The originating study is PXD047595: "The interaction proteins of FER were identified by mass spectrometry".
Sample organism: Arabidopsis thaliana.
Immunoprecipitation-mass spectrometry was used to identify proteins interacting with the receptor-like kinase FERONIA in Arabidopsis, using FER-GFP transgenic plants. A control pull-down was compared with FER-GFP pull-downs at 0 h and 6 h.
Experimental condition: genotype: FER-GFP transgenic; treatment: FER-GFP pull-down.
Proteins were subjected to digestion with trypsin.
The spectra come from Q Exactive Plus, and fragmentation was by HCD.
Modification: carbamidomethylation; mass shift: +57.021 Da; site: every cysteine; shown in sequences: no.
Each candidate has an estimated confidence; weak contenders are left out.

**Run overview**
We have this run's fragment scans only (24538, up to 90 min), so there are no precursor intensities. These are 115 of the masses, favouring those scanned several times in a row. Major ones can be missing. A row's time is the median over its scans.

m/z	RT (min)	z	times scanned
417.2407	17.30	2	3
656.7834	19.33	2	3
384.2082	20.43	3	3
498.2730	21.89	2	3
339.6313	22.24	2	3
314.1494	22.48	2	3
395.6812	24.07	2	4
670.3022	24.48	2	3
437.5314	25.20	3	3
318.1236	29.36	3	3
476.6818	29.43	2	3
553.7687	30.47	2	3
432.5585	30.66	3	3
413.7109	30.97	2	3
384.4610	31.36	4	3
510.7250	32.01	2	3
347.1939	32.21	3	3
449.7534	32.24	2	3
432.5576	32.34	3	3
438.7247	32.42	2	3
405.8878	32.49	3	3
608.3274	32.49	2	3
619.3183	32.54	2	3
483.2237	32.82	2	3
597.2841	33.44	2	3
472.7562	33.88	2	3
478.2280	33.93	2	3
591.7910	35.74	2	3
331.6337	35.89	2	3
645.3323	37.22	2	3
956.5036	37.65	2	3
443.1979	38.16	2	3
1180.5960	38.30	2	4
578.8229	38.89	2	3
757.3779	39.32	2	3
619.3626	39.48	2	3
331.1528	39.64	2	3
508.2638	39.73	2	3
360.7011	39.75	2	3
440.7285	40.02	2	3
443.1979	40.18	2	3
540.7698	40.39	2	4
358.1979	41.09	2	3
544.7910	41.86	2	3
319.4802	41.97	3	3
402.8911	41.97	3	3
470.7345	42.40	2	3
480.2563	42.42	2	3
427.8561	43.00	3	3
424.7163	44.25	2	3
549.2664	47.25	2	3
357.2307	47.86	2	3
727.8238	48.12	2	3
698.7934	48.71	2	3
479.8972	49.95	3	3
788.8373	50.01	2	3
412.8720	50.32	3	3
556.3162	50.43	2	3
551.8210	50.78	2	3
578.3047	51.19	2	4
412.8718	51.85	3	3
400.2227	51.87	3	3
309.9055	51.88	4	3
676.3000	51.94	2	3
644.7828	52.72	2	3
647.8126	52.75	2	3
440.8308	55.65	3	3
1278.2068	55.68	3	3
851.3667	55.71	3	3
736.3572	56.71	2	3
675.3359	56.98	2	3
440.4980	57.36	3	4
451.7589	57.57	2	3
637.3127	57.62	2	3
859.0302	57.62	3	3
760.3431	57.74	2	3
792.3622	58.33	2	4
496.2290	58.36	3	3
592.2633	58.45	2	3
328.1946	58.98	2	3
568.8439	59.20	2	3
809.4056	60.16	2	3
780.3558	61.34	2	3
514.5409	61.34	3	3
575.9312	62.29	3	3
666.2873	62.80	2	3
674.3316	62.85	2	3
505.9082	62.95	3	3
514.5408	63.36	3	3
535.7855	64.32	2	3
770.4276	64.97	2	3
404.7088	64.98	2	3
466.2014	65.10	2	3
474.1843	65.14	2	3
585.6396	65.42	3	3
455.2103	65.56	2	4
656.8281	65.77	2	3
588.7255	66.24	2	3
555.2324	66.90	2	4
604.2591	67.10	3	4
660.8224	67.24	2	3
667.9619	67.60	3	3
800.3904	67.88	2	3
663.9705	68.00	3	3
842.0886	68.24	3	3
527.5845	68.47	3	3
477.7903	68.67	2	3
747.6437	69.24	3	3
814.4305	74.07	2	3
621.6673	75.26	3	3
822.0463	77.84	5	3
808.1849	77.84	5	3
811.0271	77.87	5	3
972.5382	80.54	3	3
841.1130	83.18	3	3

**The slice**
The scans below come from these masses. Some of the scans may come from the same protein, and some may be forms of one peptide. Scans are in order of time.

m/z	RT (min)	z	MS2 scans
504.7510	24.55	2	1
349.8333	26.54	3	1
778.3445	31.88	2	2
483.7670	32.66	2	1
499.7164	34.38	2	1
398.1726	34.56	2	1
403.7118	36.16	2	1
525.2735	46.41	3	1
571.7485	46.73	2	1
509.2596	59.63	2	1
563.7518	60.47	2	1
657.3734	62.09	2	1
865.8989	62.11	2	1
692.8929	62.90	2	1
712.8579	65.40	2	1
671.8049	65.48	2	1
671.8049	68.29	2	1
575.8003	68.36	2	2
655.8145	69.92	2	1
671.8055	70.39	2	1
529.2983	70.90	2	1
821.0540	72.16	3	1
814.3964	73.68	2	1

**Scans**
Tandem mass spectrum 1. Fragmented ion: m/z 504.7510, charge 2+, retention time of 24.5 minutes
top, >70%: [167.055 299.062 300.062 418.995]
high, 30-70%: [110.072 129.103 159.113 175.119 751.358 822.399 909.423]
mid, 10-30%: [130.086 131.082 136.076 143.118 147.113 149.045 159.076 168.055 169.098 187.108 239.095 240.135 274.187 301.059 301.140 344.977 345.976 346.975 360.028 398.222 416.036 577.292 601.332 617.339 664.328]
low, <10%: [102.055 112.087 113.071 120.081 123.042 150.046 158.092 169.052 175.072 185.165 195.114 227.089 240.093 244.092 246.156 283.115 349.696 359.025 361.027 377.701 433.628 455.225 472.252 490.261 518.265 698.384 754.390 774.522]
Top hit: VSASSSSEVR
ID confidence: 99%
Protein: DNA damage-repair/toleration protein DRT102 (DRT102, Q05212)
Peak identities:
ion	m/z
Imm-E	102.055
Imm-R-NH3	112.087
y_1-NH3	158.092
a_2	159.113
b_2-H2O	169.098
y_1	175.119
b_2	187.108
b_3-H2O	240.135
y_2	274.187
y_9++	455.225
y_4-H2O	472.252
y_4	490.261
y_5	577.292
y_6	664.328
y_7	751.358
y_8	822.399
y_9	909.423

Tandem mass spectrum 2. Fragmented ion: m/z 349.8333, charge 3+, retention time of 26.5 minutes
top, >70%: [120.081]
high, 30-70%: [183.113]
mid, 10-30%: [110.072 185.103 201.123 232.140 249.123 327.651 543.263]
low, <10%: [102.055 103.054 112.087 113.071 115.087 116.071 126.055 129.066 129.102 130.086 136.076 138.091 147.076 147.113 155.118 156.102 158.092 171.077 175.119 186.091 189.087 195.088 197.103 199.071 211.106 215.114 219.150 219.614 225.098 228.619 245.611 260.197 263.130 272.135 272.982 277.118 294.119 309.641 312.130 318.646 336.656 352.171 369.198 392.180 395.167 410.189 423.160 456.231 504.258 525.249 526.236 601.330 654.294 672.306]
Top hit: EVFESSHGR
ID confidence: 99%
Protein: D-3-phosphoglycerate dehydrogenase 1, chloroplastic (PGDH1, O49485)
Peak identities:
ion	m/z
a_1	102.055
Imm-H	110.072
Imm-R-NH3	112.087
Imm-F	120.081
y_1-NH3	158.092
y_1	175.119
y_3++	185.103
int(HG)	195.088
int(SH-CO)	197.103
a_2	201.123
b_2-H2O	211.106
y_2-NH3	215.114
y_4-H2O++	219.614
int(SH)	225.098
y_4++	228.619
y_2	232.140
int(FE-CO)	249.123
y_5-H2O++	263.130
y_5++	272.135
int(FE)	277.118
int(SSH-H2O)	294.119
int(SSH)	312.130
y_6-H2O++	327.651
y_6++	336.656
y_3-NH3	352.171
y_3	369.198
y_7++	410.189
y_4	456.231
y_5-H2O	525.249
y_5-NH3	526.236
y_5	543.263
y_6-H2O	654.294
y_6	672.306

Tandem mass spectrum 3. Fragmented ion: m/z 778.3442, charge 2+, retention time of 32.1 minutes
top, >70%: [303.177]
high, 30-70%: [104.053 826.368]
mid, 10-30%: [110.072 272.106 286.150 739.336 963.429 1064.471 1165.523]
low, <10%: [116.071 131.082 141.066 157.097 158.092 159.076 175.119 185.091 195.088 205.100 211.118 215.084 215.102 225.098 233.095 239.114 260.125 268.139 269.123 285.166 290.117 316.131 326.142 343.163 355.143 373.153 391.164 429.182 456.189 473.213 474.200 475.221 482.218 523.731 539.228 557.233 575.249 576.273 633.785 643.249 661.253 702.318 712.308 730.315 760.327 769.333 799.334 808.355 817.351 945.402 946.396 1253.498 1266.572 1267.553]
Top hit: GTMTTTHSYTGDQR
ID confidence: 99%
Protein: Glyceraldehyde-3-phosphate dehydrogenase GAPA1, chloroplastic (GAPA1, P25856) (or a close relative)
Peak identities:
ion	m/z
Imm-M	104.053
Imm-H	110.072
a_2	131.082
b_2-H2O	141.066
y_1-NH3	158.092
b_2	159.076
y_1	175.119
int(TM-CO)	205.100
int(TH-CO)	211.118
int(TM-H2O)	215.084
int(HS)	225.098
int(TM)	233.095
int(TH)	239.114
b_3-H2O	272.106
y_2-H2O	285.166
y_2-NH3	286.150
b_3	290.117
y_2	303.177
b_4-H2O	373.153
b_4	391.164
y_8-H2O++	473.213
b_5-H2O	474.200
y_4	475.221
y_8++	482.218
y_9-H2O++	523.731
b_6-H2O	575.249
y_5	576.273
y_11++	633.785
a_7	702.318
b_7-H2O	712.308
b_7	730.315
y_6	739.336
precursor-H2O++	769.333
b_8-H2O	799.334
y_7-H2O	808.355
b_8	817.351
y_7	826.368
y_8-NH3	946.396
y_8	963.429
y_9	1064.471
y_10	1165.523
b_12	1253.498
y_11	1266.572

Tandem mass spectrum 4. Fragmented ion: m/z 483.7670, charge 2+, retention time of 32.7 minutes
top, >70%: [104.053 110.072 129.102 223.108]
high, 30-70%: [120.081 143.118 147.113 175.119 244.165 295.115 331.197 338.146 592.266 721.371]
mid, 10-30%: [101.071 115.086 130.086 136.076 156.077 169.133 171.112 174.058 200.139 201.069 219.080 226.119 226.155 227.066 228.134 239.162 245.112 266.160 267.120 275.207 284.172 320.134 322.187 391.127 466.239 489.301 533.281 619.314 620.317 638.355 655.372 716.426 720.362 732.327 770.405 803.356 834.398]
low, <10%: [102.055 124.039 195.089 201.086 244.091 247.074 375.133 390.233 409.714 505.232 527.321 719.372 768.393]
Top hit: YSNLVDKK
ID confidence: 85%
Protein: Transmembrane protein (AXX17_At2g03620, A0A178VXV7)
Peak identities:
ion	m/z
y_1-H2O	129.102
y_1-NH3	130.086
Imm-Y	136.076
y_1	147.113
a_2	223.108
y_2	275.207
y_3	390.233
y_4	489.301
y_6	716.426

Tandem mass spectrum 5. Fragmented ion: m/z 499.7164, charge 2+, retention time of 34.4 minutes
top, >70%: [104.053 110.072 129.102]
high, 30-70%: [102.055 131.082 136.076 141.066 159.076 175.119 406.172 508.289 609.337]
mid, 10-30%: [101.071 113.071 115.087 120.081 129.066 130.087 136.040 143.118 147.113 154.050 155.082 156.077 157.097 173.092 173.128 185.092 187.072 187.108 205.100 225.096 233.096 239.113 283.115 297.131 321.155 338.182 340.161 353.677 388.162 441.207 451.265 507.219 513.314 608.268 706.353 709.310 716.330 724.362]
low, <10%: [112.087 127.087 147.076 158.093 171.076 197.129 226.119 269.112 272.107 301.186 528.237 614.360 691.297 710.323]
Relative to scan 3, this peptide measures about 557.26 Da lighter. Shared peaks include that scan's b_2. Moved by the same mass: scan 3's y_7 to 269.112 (y_2 here), y_8 to 406.172 (y_3 here), y_9 to 507.219 (y_4 here), y_10 to 608.268 (y_5 here), y_11 to 709.310 (y_6 here).
Top hit: GTMTTTHSY
ID confidence: 99%
Protein: Glyceraldehyde-3-phosphate dehydrogenase GAPA1, chloroplastic (GAPA1, P25856) (or a close relative)
Peak identities:
ion	m/z
Imm-M	104.053
Imm-H	110.072
a_2	131.082
Imm-Y	136.076
b_2-H2O	141.066
b_2	159.076
y_2	269.112
b_3-H2O	272.107
int(TTH)	340.161
y_3-H2O	388.162
y_3	406.172
int(TTTH)	441.207
y_4	507.219
y_5	608.268
y_6-H2O	691.297
y_6	709.310

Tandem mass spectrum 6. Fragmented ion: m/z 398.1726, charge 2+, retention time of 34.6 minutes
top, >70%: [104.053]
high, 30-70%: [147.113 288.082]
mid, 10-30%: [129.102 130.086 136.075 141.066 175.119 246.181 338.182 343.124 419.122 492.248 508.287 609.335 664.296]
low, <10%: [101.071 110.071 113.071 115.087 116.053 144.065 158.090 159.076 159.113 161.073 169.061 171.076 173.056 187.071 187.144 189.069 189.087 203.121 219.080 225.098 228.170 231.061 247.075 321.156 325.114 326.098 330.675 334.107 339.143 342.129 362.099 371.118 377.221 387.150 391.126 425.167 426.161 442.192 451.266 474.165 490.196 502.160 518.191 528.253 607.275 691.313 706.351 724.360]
Top hit: MGDDMVK
ID confidence: 99%
Protein: Glyceraldehyde-3-phosphate dehydrogenase GAPA1, chloroplastic (GAPA1, P25856) (or a close relative)
Peak identities:
ion	m/z
Imm-M	104.053
y_1-H2O	129.102
y_1-NH3	130.086
y_1	147.113
a_2	161.073
b_2	189.069
y_2-H2O	228.170
y_2	246.181
int(GDD)	288.082
int(DDM)	362.099
y_3	377.221
a_4	391.126
b_4	419.122
y_4	492.248
y_5	607.275
y_6	664.296

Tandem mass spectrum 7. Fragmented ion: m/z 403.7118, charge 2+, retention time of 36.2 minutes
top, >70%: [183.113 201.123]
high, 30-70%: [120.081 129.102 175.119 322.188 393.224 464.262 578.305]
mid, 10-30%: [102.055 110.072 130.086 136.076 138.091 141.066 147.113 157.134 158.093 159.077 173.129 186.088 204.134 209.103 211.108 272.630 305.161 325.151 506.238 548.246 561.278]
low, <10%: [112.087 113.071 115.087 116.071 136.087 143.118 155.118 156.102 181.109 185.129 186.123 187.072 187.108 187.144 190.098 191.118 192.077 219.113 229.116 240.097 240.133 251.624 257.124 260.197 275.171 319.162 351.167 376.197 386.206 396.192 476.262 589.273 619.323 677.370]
Top hit: EVNAAFR
ID confidence: 99%
Protein: Glyceraldehyde-3-phosphate dehydrogenase GAPA1, chloroplastic (GAPA1, P25856) (or a close relative)
Peak identities:
ion	m/z
a_1	102.055
Imm-R-NH3	112.087
Imm-F	120.081
y_1-NH3	158.093
y_1	175.119
int(NA)	186.088
int(AF-CO)	191.118
a_2	201.123
b_2-H2O	211.108
int(AF)	219.113
b_2	229.116
int(NAA)	257.124
y_2-NH3	305.161
y_2	322.188
b_3-H2O	325.151
y_3-NH3	376.197
y_3	393.224
b_4-H2O	396.192
y_4	464.262
y_5-NH3	561.278
y_5	578.305
y_6	677.370

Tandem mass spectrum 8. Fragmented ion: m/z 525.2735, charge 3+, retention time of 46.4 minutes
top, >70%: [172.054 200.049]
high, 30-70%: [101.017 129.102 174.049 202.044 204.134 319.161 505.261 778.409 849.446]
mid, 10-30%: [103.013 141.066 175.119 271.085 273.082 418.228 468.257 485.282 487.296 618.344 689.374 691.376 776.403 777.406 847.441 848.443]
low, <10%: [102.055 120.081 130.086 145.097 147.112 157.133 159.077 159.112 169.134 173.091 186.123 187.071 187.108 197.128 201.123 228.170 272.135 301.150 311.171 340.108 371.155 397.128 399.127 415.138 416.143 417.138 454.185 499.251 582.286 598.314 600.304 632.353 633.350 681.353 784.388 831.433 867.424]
Top hit: ADVKPSGETAISVDGK
ID confidence: 99%
Protein: Glyceraldehyde-3-phosphate dehydrogenase GAPA1, chloroplastic (GAPA1, P25856)
Peak identities:
ion	m/z
Imm-E	102.055
y_1-H2O	129.102
y_1-NH3	130.086
y_1	147.112
a_2	159.077
y_2-H2O	186.123
b_2	187.071
y_2-NH3	187.108
y_2	204.134
y_3-H2O	301.150
y_3	319.161
int(PSGE)	371.155
y_4	418.228
y_5	505.261
b_6	598.314
y_6	618.344
b_8	784.388
b_9-H2O	867.424

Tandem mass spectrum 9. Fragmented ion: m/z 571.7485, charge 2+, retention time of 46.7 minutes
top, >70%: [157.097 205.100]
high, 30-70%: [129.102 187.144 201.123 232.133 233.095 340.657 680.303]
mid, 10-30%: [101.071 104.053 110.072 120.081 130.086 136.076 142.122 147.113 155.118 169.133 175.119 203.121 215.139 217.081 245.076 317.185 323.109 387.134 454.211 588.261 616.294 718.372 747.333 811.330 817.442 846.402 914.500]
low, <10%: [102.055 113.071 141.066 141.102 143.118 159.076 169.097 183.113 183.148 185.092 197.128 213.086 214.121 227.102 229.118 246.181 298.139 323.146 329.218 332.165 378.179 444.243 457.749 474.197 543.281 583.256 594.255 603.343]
Top hit: TMVMGDDM[Oxidation]VK
ID confidence: 75%
Protein: Glyceraldehyde-3-phosphate dehydrogenase GAPA1, chloroplastic (GAPA1, P25856) (or a close relative), if the peptide is right
Peak identities:
ion	m/z
Imm-M	104.053
y_1-H2O	129.102
y_1-NH3	130.086
y_1	147.113
a_2	205.100
b_2	233.095
y_2	246.181
y_3-CH4SO	329.218
b_3	332.165
y_4-CH4SO	444.243
y_6-CH4SO	616.294
y_7-CH4SO	747.333
y_7	811.330
y_8-CH4SO	846.402

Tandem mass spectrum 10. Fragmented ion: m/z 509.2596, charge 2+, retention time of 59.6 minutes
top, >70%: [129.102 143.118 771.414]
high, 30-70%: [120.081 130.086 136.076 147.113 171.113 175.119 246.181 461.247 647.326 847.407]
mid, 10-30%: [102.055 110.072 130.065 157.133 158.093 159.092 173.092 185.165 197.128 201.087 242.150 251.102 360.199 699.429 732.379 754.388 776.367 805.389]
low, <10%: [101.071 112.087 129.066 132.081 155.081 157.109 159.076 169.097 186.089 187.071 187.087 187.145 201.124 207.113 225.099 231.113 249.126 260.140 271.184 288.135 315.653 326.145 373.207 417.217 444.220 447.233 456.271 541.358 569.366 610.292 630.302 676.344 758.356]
Top hit: GLAEWTGQR
ID confidence: 99%
Protein: Glutaredoxin-C2 (GRXC2, Q9FNE2)
Peak identities:
ion	m/z
Imm-Q	101.071
Imm-E	102.055
Imm-R-NH3	112.087
a_2	143.118
y_1-H2O	157.109
y_1-NH3	158.093
Imm-W	159.092
b_2	171.113
y_1	175.119
b_3	242.150
y_5-NH3++	315.653
y_3	360.199
y_4-NH3	444.220
y_4	461.247
y_5-NH3	630.302
y_5	647.326
y_6-H2O	758.356
y_6	776.367
y_7	847.407

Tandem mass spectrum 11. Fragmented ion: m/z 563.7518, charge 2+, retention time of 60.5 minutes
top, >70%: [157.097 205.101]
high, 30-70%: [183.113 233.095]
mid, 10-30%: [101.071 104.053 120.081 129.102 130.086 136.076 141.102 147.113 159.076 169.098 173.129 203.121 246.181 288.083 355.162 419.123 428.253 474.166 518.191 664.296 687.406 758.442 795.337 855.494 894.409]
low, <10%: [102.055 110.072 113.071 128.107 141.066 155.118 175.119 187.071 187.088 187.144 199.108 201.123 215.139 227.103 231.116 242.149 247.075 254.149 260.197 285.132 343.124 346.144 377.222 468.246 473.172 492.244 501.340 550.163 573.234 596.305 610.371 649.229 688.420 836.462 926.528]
Against scan 6, this peptide measures about 331.16 Da heavier. Recurring here: scan 6's y_1, y_2, y_3, y_4 and y_6.
Top hit: TMVMGDDMVK
ID confidence: 99%
Protein: Glyceraldehyde-3-phosphate dehydrogenase GAPA1, chloroplastic (GAPA1, P25856) (or a close relative)
Peak identities:
ion	m/z
Imm-M	104.053
y_1-H2O	129.102
y_1-NH3	130.086
y_1	147.113
a_2	205.101
b_2	233.095
y_2	246.181
int(GDD)	288.083
int(DMV)	346.144
y_3	377.222
int(MGDD)	419.123
y_4	492.244
y_6	664.296
y_7	795.337
y_8	894.409

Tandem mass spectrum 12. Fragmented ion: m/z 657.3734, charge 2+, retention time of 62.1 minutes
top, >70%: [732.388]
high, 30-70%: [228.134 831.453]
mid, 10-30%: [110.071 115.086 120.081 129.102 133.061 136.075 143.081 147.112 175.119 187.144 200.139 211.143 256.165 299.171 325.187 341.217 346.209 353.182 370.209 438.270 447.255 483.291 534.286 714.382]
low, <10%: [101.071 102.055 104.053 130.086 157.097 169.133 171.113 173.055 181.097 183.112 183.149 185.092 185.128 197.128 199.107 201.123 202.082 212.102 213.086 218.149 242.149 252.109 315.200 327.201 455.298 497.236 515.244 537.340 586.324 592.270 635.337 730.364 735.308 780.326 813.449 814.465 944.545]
Top hit: AALNIVPTSTGAAK
ID confidence: 99%
Protein: Glyceraldehyde-3-phosphate dehydrogenase GAPA1, chloroplastic (GAPA1, P25856) (or a close relative)
Peak identities:
ion	m/z
a_2	115.086
y_1-H2O	129.102
y_1-NH3	130.086
b_2	143.081
y_1	147.112
y_2-H2O	200.139
y_2-NH3	201.123
y_2	218.149
b_3	256.165
int(ALN)	299.171
int(NIV)	327.201
int(LNI)	341.217
y_4	346.209
b_4-NH3	353.182
b_4	370.209
y_5	447.255
a_5	455.298
b_5	483.291
int(PTSTGA)	515.244
y_6	534.286
y_7	635.337
y_8-H2O	714.382
y_8	732.388
y_9-H2O	813.449
y_9	831.453
y_10	944.545

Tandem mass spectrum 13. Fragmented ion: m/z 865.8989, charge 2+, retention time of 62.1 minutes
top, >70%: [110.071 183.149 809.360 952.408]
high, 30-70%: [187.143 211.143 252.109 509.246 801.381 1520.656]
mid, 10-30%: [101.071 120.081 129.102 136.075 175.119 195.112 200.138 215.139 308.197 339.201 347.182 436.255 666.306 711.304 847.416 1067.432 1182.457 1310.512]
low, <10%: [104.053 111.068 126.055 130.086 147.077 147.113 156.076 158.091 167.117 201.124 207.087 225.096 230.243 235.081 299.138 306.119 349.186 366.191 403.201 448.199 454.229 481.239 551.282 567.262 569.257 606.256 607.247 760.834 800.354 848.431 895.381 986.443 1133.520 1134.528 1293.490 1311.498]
Top hit: LPPLQDDGPSSDNYGR
ID confidence: 99%
Protein: DEAD-box ATP-dependent RNA helicase 3, chloroplastic (RH3, Q8L7S8)
Peak identities:
ion	m/z
Imm-Q	101.071
Imm-Y	136.075
y_1-NH3	158.091
int(PP-CO)	167.117
y_1	175.119
a_2	183.149
int(PP)	195.112
b_2	211.143
b_3	308.197
int(PLQ)	339.201
int(PPLQ)	436.255
y_8++	448.199
int(PLQD)	454.229
y_4	509.246
int(PPLQD)	551.282
int(PLQDD)	569.257
y_5-H2O	606.256
y_5-NH3	607.247
int(PPLQDD)	666.306
y_6	711.304
y_14++	760.834
y_15-H2O++	800.354
y_15++	809.360
y_8	895.381
y_9	952.408
y_10	1067.432
y_11	1182.457
y_12-NH3	1293.490
y_12	1310.512
y_14	1520.656

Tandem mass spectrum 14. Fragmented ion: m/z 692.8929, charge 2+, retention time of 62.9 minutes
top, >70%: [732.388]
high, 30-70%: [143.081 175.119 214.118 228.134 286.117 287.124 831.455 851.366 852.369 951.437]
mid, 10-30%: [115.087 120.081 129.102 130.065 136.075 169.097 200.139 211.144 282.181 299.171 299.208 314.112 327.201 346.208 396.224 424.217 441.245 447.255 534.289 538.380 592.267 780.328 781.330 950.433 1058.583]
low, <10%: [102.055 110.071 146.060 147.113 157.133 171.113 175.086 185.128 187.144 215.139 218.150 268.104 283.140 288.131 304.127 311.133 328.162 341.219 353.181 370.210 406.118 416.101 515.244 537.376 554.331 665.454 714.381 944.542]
Compared with scan 12, this peptide measures about 71.04 Da heavier. Recurring here: that scan's y_1, y_2, y_4, y_5, y_6, y_8, y_9 and y_10. Moved by the same mass: scan 12's b_3 to 327.201 (b_4 here), b_4 to 441.245 (b_5 here), b_5 to 554.331 (b_6 here).
Top hit: AAALNIVPTSTGAAK
ID confidence: 99%
Protein: Glyceraldehyde-3-phosphate dehydrogenase GAPA1, chloroplastic (GAPA1, P25856) (or a close relative)
Peak identities:
ion	m/z
a_2	115.087
y_1-H2O	129.102
b_2	143.081
y_1	147.113
y_2-H2O	200.139
b_3	214.118
y_2	218.150
int(ALN)	299.171
a_4	299.208
b_4	327.201
int(LNI)	341.219
y_4	346.208
int(AALN)	370.210
b_5-NH3	424.217
b_5	441.245
y_5	447.255
int(PTSTGA)	515.244
y_6	534.289
b_6	554.331
y_8-H2O	714.381
y_8	732.388
y_9	831.455
y_10	944.542
y_11	1058.583

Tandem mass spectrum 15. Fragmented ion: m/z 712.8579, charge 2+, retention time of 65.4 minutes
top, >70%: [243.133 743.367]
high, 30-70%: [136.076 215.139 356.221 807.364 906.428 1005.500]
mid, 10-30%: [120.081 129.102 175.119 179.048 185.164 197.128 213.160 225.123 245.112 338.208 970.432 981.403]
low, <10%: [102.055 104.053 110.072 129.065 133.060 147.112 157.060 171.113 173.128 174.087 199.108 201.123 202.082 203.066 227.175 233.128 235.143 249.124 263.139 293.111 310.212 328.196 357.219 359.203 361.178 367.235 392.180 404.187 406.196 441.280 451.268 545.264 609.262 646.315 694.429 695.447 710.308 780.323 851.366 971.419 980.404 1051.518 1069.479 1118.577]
Top hit: ELIVYPTGETM[Oxidation]R
ID confidence: 99%
Protein: GDSL esterase/lipase ESM1 (ESM1, Q9LJG3)
Peak identities:
ion	m/z
a_1	102.055
Imm-M	104.053
Imm-Y	136.076
int(PT-CO)	171.113
y_1	175.119
int(IV-CO)	185.164
int(PT)	199.108
int(IV)	213.160
a_2	215.139
b_2-H2O	225.123
int(LI)	227.175
int(VY-CO)	235.143
b_2	243.133
int(VY)	263.139
b_3-H2O	338.208
b_3	356.221
y_3-CH4SO	359.203
y_7++	404.187
y_5-CH4SO	545.264
y_5	609.262
y_6-CH4SO	646.315
y_6	710.308
y_7-CH4SO	743.367
y_7	807.364
y_8-CH4SO	906.428
y_8	970.432
y_9-CH4SO	1005.500
y_9	1069.479
y_10-CH4SO	1118.577

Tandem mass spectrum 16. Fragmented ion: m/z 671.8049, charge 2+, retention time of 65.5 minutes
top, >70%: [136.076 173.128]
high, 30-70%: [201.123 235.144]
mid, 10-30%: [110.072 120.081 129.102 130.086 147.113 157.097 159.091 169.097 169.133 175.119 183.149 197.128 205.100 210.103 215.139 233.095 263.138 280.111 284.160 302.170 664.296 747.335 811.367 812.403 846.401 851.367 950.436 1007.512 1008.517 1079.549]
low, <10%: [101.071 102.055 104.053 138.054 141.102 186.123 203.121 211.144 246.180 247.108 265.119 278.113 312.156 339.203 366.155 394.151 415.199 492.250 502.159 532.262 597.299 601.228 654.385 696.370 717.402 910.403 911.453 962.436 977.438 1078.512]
Compared with scan 11, this peptide measures about 216.11 Da heavier. The peaks in common include that scan's y_1, y_2, y_4 and y_6.
Top hit: SLTMVM[Oxidation]GDDMVK
ID confidence: 99%
Protein: Glyceraldehyde-3-phosphate dehydrogenase GAPA1, chloroplastic (GAPA1, P25856) (or a close relative)
Peak identities:
ion	m/z
Imm-M	104.053
y_1-H2O	129.102
y_1-NH3	130.086
y_1	147.113
a_2	173.128
b_2	201.123
y_2	246.180
b_3-H2O	284.160
b_3	302.170
b_4-H2O	415.199
y_4	492.250
y_6	664.296
y_7-CH4SO	747.335
y_8-CH4SO	846.401
b_8	851.367
y_8	910.403
y_9-CH4SO	977.438

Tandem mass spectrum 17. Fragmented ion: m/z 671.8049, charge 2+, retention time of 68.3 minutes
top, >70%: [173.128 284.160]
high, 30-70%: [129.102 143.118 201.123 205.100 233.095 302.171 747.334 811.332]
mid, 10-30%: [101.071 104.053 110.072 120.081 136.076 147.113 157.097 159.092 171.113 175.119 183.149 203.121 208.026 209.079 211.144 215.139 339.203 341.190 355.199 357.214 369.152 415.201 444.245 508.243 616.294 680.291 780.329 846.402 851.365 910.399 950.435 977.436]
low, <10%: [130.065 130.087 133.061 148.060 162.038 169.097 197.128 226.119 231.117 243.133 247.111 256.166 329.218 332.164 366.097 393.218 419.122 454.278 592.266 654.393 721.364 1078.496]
The same precursor as scan 16, but 3 min later. A modification may sit on another residue here, which would move the fragments between the two sites. Shared peaks include scan 16's b_2, b_3, y_1 and y_8.
Top hit: SLTMVMGDDM[Oxidation]VK
ID confidence: 99%
Protein: Glyceraldehyde-3-phosphate dehydrogenase GAPA1, chloroplastic (GAPA1, P25856) (or a close relative)
Peak identities:
ion	m/z
Imm-M	104.053
y_1-H2O	129.102
y_1-NH3	130.087
y_1	147.113
a_2	173.128
b_2	201.123
b_3-H2O	284.160
b_3	302.171
y_3-CH4SO	329.218
int(TMV)	332.164
y_3	393.218
b_4-H2O	415.201
int(MGDD)	419.122
y_4-CH4SO	444.245
y_4	508.243
y_6-CH4SO	616.294
y_6	680.291
y_7-CH4SO	747.334
y_7	811.332
y_8-CH4SO	846.402
y_8	910.399
y_9-CH4SO	977.436
y_10-CH4SO	1078.496

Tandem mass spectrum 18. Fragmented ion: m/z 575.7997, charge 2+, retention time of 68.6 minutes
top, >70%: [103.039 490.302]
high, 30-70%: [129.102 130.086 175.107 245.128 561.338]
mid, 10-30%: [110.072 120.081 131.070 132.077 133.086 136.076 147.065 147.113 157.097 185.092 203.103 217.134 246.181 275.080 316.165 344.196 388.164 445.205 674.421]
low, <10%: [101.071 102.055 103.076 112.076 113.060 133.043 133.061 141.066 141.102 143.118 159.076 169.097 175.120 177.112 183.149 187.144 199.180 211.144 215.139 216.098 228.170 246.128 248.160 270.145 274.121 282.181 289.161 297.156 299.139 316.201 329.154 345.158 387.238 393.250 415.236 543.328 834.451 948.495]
Top hit: TTNCLAPFVK
ID confidence: 99%
Protein: Glyceraldehyde-3-phosphate dehydrogenase GAPA1, chloroplastic (GAPA1, P25856) (or a close relative)
Peak identities:
ion	m/z
Imm-F	120.081
y_1-H2O	129.102
y_1-NH3	130.086
Imm-C(cam)	133.043
y_1	147.113
a_2	175.107
b_2-H2O	185.092
b_2	203.103
y_2-H2O	228.170
y_2	246.181
int(LAP)	282.181
int(APF)	316.165
int(PFV)	344.196
int(CLA)	345.158
int(NCL)	388.164
y_3	393.250
int(APFV)	415.236
y_4	490.302
y_5	561.338
y_6	674.421
y_7	834.451
y_8	948.495

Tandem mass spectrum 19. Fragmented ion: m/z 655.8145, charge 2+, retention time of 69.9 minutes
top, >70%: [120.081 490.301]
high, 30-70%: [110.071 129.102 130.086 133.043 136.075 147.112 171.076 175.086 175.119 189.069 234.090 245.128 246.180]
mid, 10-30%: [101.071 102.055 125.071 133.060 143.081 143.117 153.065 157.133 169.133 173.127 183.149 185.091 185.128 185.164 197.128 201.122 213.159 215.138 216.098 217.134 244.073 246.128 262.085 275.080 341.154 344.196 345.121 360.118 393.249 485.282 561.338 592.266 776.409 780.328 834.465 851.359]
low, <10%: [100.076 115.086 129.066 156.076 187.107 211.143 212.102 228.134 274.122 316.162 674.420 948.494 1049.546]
Compared with scan 18, the neutral mass is about 160.03 Da heavier. Recurring here: scan 18's y_1, y_2, y_3, y_4, y_5, y_6 and y_8.
Top hit: CTTNCLAPFVK
ID confidence: 99%
Protein: Glyceraldehyde-3-phosphate dehydrogenase GAPA1, chloroplastic (GAPA1, P25856) (or a close relative)
Peak identities:
ion	m/z
Imm-F	120.081
y_1-H2O	129.102
y_1-NH3	130.086
a_1	133.043
y_1	147.112
a_2	234.090
b_2-H2O	244.073
y_2	246.180
b_2	262.085
int(APF)	316.162
int(PFV)	344.196
b_3-H2O	345.121
y_3	393.249
y_4	490.301
y_5	561.338
y_6	674.420
y_8	948.494
y_9	1049.546

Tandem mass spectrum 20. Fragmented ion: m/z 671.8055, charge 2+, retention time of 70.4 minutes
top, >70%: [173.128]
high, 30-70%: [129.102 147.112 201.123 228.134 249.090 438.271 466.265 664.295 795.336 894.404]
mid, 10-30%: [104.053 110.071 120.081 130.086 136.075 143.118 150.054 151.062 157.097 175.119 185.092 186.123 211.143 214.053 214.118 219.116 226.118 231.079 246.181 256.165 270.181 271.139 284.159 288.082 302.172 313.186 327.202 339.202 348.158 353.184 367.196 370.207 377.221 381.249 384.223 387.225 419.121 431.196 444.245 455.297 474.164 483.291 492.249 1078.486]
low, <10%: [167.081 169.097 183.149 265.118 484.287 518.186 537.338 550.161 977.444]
The same precursor as scan 16, but 5 min later. A modification may sit on another residue here, which would move the fragments between the two sites. The peaks in common include scan 16's b_2, b_3, y_1, y_2, y_4 and y_6.
Top hit: SLTM[Oxidation]VMGDDMVK
ID confidence: 99%
Protein: Glyceraldehyde-3-phosphate dehydrogenase GAPA1, chloroplastic (GAPA1, P25856) (or a close relative)
Peak identities:
ion	m/z
Imm-M	104.053
y_1-H2O	129.102
y_1-NH3	130.086
y_1	147.112
a_2	173.128
b_2	201.123
y_2	246.181
b_3-H2O	284.159
int(GDD)	288.082
b_3	302.172
int(TM[Oxidation]V)	348.158
y_3	377.221
int(MGDD)	419.121
b_4-H2O	431.196
y_4	492.249
y_6	664.295
y_7	795.336
y_8	894.404
y_9-CH4SO	977.444
y_10-CH4SO	1078.486

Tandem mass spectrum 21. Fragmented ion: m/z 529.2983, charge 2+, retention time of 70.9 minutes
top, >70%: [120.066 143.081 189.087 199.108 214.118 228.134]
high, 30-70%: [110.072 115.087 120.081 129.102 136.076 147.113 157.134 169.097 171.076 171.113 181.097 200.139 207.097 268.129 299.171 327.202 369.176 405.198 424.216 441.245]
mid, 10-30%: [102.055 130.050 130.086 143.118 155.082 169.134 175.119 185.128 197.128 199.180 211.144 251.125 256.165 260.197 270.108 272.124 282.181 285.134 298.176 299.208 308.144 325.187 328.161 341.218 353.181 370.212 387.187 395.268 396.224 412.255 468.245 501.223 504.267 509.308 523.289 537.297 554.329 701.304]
Against scan 14, this peptide measures about 327.19 Da lighter. The peaks in common include scan 14's b_2, b_3, b_4, b_5 and b_6. Shifted by that mass: scan 14's y_5 to 120.066 (y_1 here), y_6 to 207.097 (y_2 here), y_8 to 405.198 (y_4 here), y_9 to 504.267 (y_5 here).
Top hit: AAALNIVPTST
ID confidence: 99%
Protein: Glyceraldehyde-3-phosphate dehydrogenase GAPA1, chloroplastic (GAPA1, P25856) (or a close relative)
Peak identities:
ion	m/z
y_1-H2O	102.055
a_2	115.087
y_1	120.066
b_2	143.081
y_2-H2O	189.087
y_2	207.097
b_3	214.118
int(AAL)	256.165
int(VPT)	298.176
int(ALN)	299.171
a_4	299.208
y_3	308.144
b_4	327.202
int(LNI)	341.218
y_4-H2O	387.187
y_4	405.198
int(ALNI)	412.255
b_5-NH3	424.216
b_5	441.245
y_5	504.267
b_6-NH3	537.297
b_6	554.329

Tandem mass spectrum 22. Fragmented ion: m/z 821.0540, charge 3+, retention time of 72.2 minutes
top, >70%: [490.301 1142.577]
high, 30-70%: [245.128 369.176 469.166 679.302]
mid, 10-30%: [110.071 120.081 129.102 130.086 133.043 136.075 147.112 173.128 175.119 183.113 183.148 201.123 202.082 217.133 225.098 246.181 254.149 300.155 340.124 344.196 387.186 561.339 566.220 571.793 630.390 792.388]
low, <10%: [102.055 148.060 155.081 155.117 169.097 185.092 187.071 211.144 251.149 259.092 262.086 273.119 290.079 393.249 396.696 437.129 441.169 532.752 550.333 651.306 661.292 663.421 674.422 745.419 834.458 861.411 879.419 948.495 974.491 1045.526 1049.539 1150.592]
Relative to scan 19, this peptide measures about 1150.53 Da heavier. The peaks in common include that scan's y_1, y_2, y_3, y_4, y_5, y_6, y_8 and y_9.
Top hit: SHDEPIISNASCTTNCLAPFVK
ID confidence: 99%
Protein: Glyceraldehyde-3-phosphate dehydrogenase GAPA1, chloroplastic (GAPA1, P25856)
Peak identities:
ion	m/z
Imm-E	102.055
Imm-H	110.071
Imm-F	120.081
y_1-H2O	129.102
y_1-NH3	130.086
Imm-C(cam)	133.043
y_1	147.112
int(AP)	169.097
int(IS-CO)	173.128
int(IS-H2O)	183.113
int(PI-CO)	183.148
int(IS)	201.123
int(SN)	202.082
int(PI)	211.144
int(PF-CO)	217.133
b_2	225.098
int(PF)	245.128
y_2	246.181
int(CT)	262.086
int(SNA)	273.119
b_3	340.124
int(PFV)	344.196
y_3	393.249
b_7++	396.696
a_4	441.169
b_4	469.166
y_4	490.301
b_10++	532.752
y_5	561.339
b_5	566.220
a_6	651.306
b_6-H2O	661.292
y_6	674.422
b_6	679.302
b_7	792.388
y_7	834.458
b_8-H2O	861.411
b_8	879.419
y_8	948.495
y_9	1049.539
y_10	1150.592

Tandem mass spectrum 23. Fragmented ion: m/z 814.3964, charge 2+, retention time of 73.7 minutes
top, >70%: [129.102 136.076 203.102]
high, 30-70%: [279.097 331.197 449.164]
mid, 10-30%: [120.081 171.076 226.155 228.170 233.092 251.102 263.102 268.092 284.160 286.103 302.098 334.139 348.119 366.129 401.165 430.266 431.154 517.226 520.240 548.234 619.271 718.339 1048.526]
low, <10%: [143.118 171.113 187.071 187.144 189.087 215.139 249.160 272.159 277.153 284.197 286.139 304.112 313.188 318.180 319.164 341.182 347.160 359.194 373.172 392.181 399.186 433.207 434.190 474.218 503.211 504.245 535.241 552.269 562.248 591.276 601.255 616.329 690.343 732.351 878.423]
Top hit: YDSTLGIFDADVKPS
ID confidence: 99%
Protein: Glyceraldehyde-3-phosphate dehydrogenase GAPA1, chloroplastic (GAPA1, P25856) (or a close relative)
Peak identities:
ion	m/z
Imm-F	120.081
Imm-Y	136.076
int(LG-CO)	143.118
int(ST-H2O)	171.076
int(LG)	171.113
int(DA)	187.071
int(TL-CO)	187.144
int(ST)	189.087
y_2	203.102
int(TL)	215.139
int(KP)	226.155
int(VK)	228.170
a_2	251.102
int(FD)	263.102
int(TLG)	272.159
b_2	279.097
int(LGI)	284.197
int(DST-H2O)	286.103
int(ADV)	286.139
int(DAD)	302.098
int(DST)	304.112
y_3-H2O	313.188
int(GIF)	318.180
y_3	331.197
int(FDA)	334.139
b_3-H2O	348.119
int(STLG)	359.194
b_3	366.129
int(DADV)	401.165
y_4	430.266
int(GIFD)	433.207
b_4-H2O	449.164
b_5-H2O	562.248
y_6	616.329
b_6-H2O	619.271
b_7-H2O	732.351
y_8	878.423
y_10	1048.526

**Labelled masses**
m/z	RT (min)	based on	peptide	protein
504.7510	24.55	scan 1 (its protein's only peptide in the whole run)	VSASSSSEVR	DRT102 (rests on one peptide)
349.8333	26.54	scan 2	EVFESSHGR	PGDH1
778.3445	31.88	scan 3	GTMTTTHSYTGDQR	GAPA1 (or a close relative)
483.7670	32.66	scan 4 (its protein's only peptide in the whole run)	YSNLVDKK	Transmembrane protein (A0A178VXV7) (rests on one peptide)
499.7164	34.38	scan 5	GTMTTTHSY	GAPA1 (or a close relative)
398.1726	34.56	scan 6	MGDDMVK	GAPA1 (or a close relative)
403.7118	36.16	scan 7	EVNAAFR	GAPA1 (or a close relative)
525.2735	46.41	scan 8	ADVKPSGETAISVDGK	GAPA1
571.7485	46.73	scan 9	TMVMGDDM[Oxidation]VK (uncertain)	GAPA1 (or a close relative), if the peptide is right
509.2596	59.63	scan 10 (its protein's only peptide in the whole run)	GLAEWTGQR	GRXC2 (rests on one peptide)
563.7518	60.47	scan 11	TMVMGDDMVK	GAPA1 (or a close relative)
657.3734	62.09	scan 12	AALNIVPTSTGAAK	GAPA1 (or a close relative)
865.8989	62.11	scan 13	LPPLQDDGPSSDNYGR	RH3
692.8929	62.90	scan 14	AAALNIVPTSTGAAK	GAPA1 (or a close relative)
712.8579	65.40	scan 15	ELIVYPTGETM[Oxidation]R	ESM1
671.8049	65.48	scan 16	SLTMVM[Oxidation]GDDMVK	GAPA1 (or a close relative)
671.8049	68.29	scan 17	SLTMVMGDDM[Oxidation]VK	GAPA1 (or a close relative)
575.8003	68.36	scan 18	TTNCLAPFVK	GAPA1 (or a close relative)
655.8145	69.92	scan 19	CTTNCLAPFVK	GAPA1 (or a close relative)
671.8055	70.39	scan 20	SLTM[Oxidation]VMGDDMVK	GAPA1 (or a close relative)
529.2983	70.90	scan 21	AAALNIVPTST	GAPA1 (or a close relative)
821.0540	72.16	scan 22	SHDEPIISNASCTTNCLAPFVK	GAPA1
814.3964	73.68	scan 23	YDSTLGIFDADVKPS	GAPA1 (or a close relative)

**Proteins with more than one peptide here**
- Scans 3, 5, 6, 7, 8, 11, 12, 14, 16, 17, 18, 19, 20, 21, 22 and 23: 14 peptides of Glyceraldehyde-3-phosphate dehydrogenase GAPA1, chloroplastic (GAPA1, P25856). These scans cover residues 108-132, 202-223, 234-247, 261-275, 317-323 and 358-369 of its 396 residues. 12 of the peptides could also come from a close relative. Scan 9 may belong here too.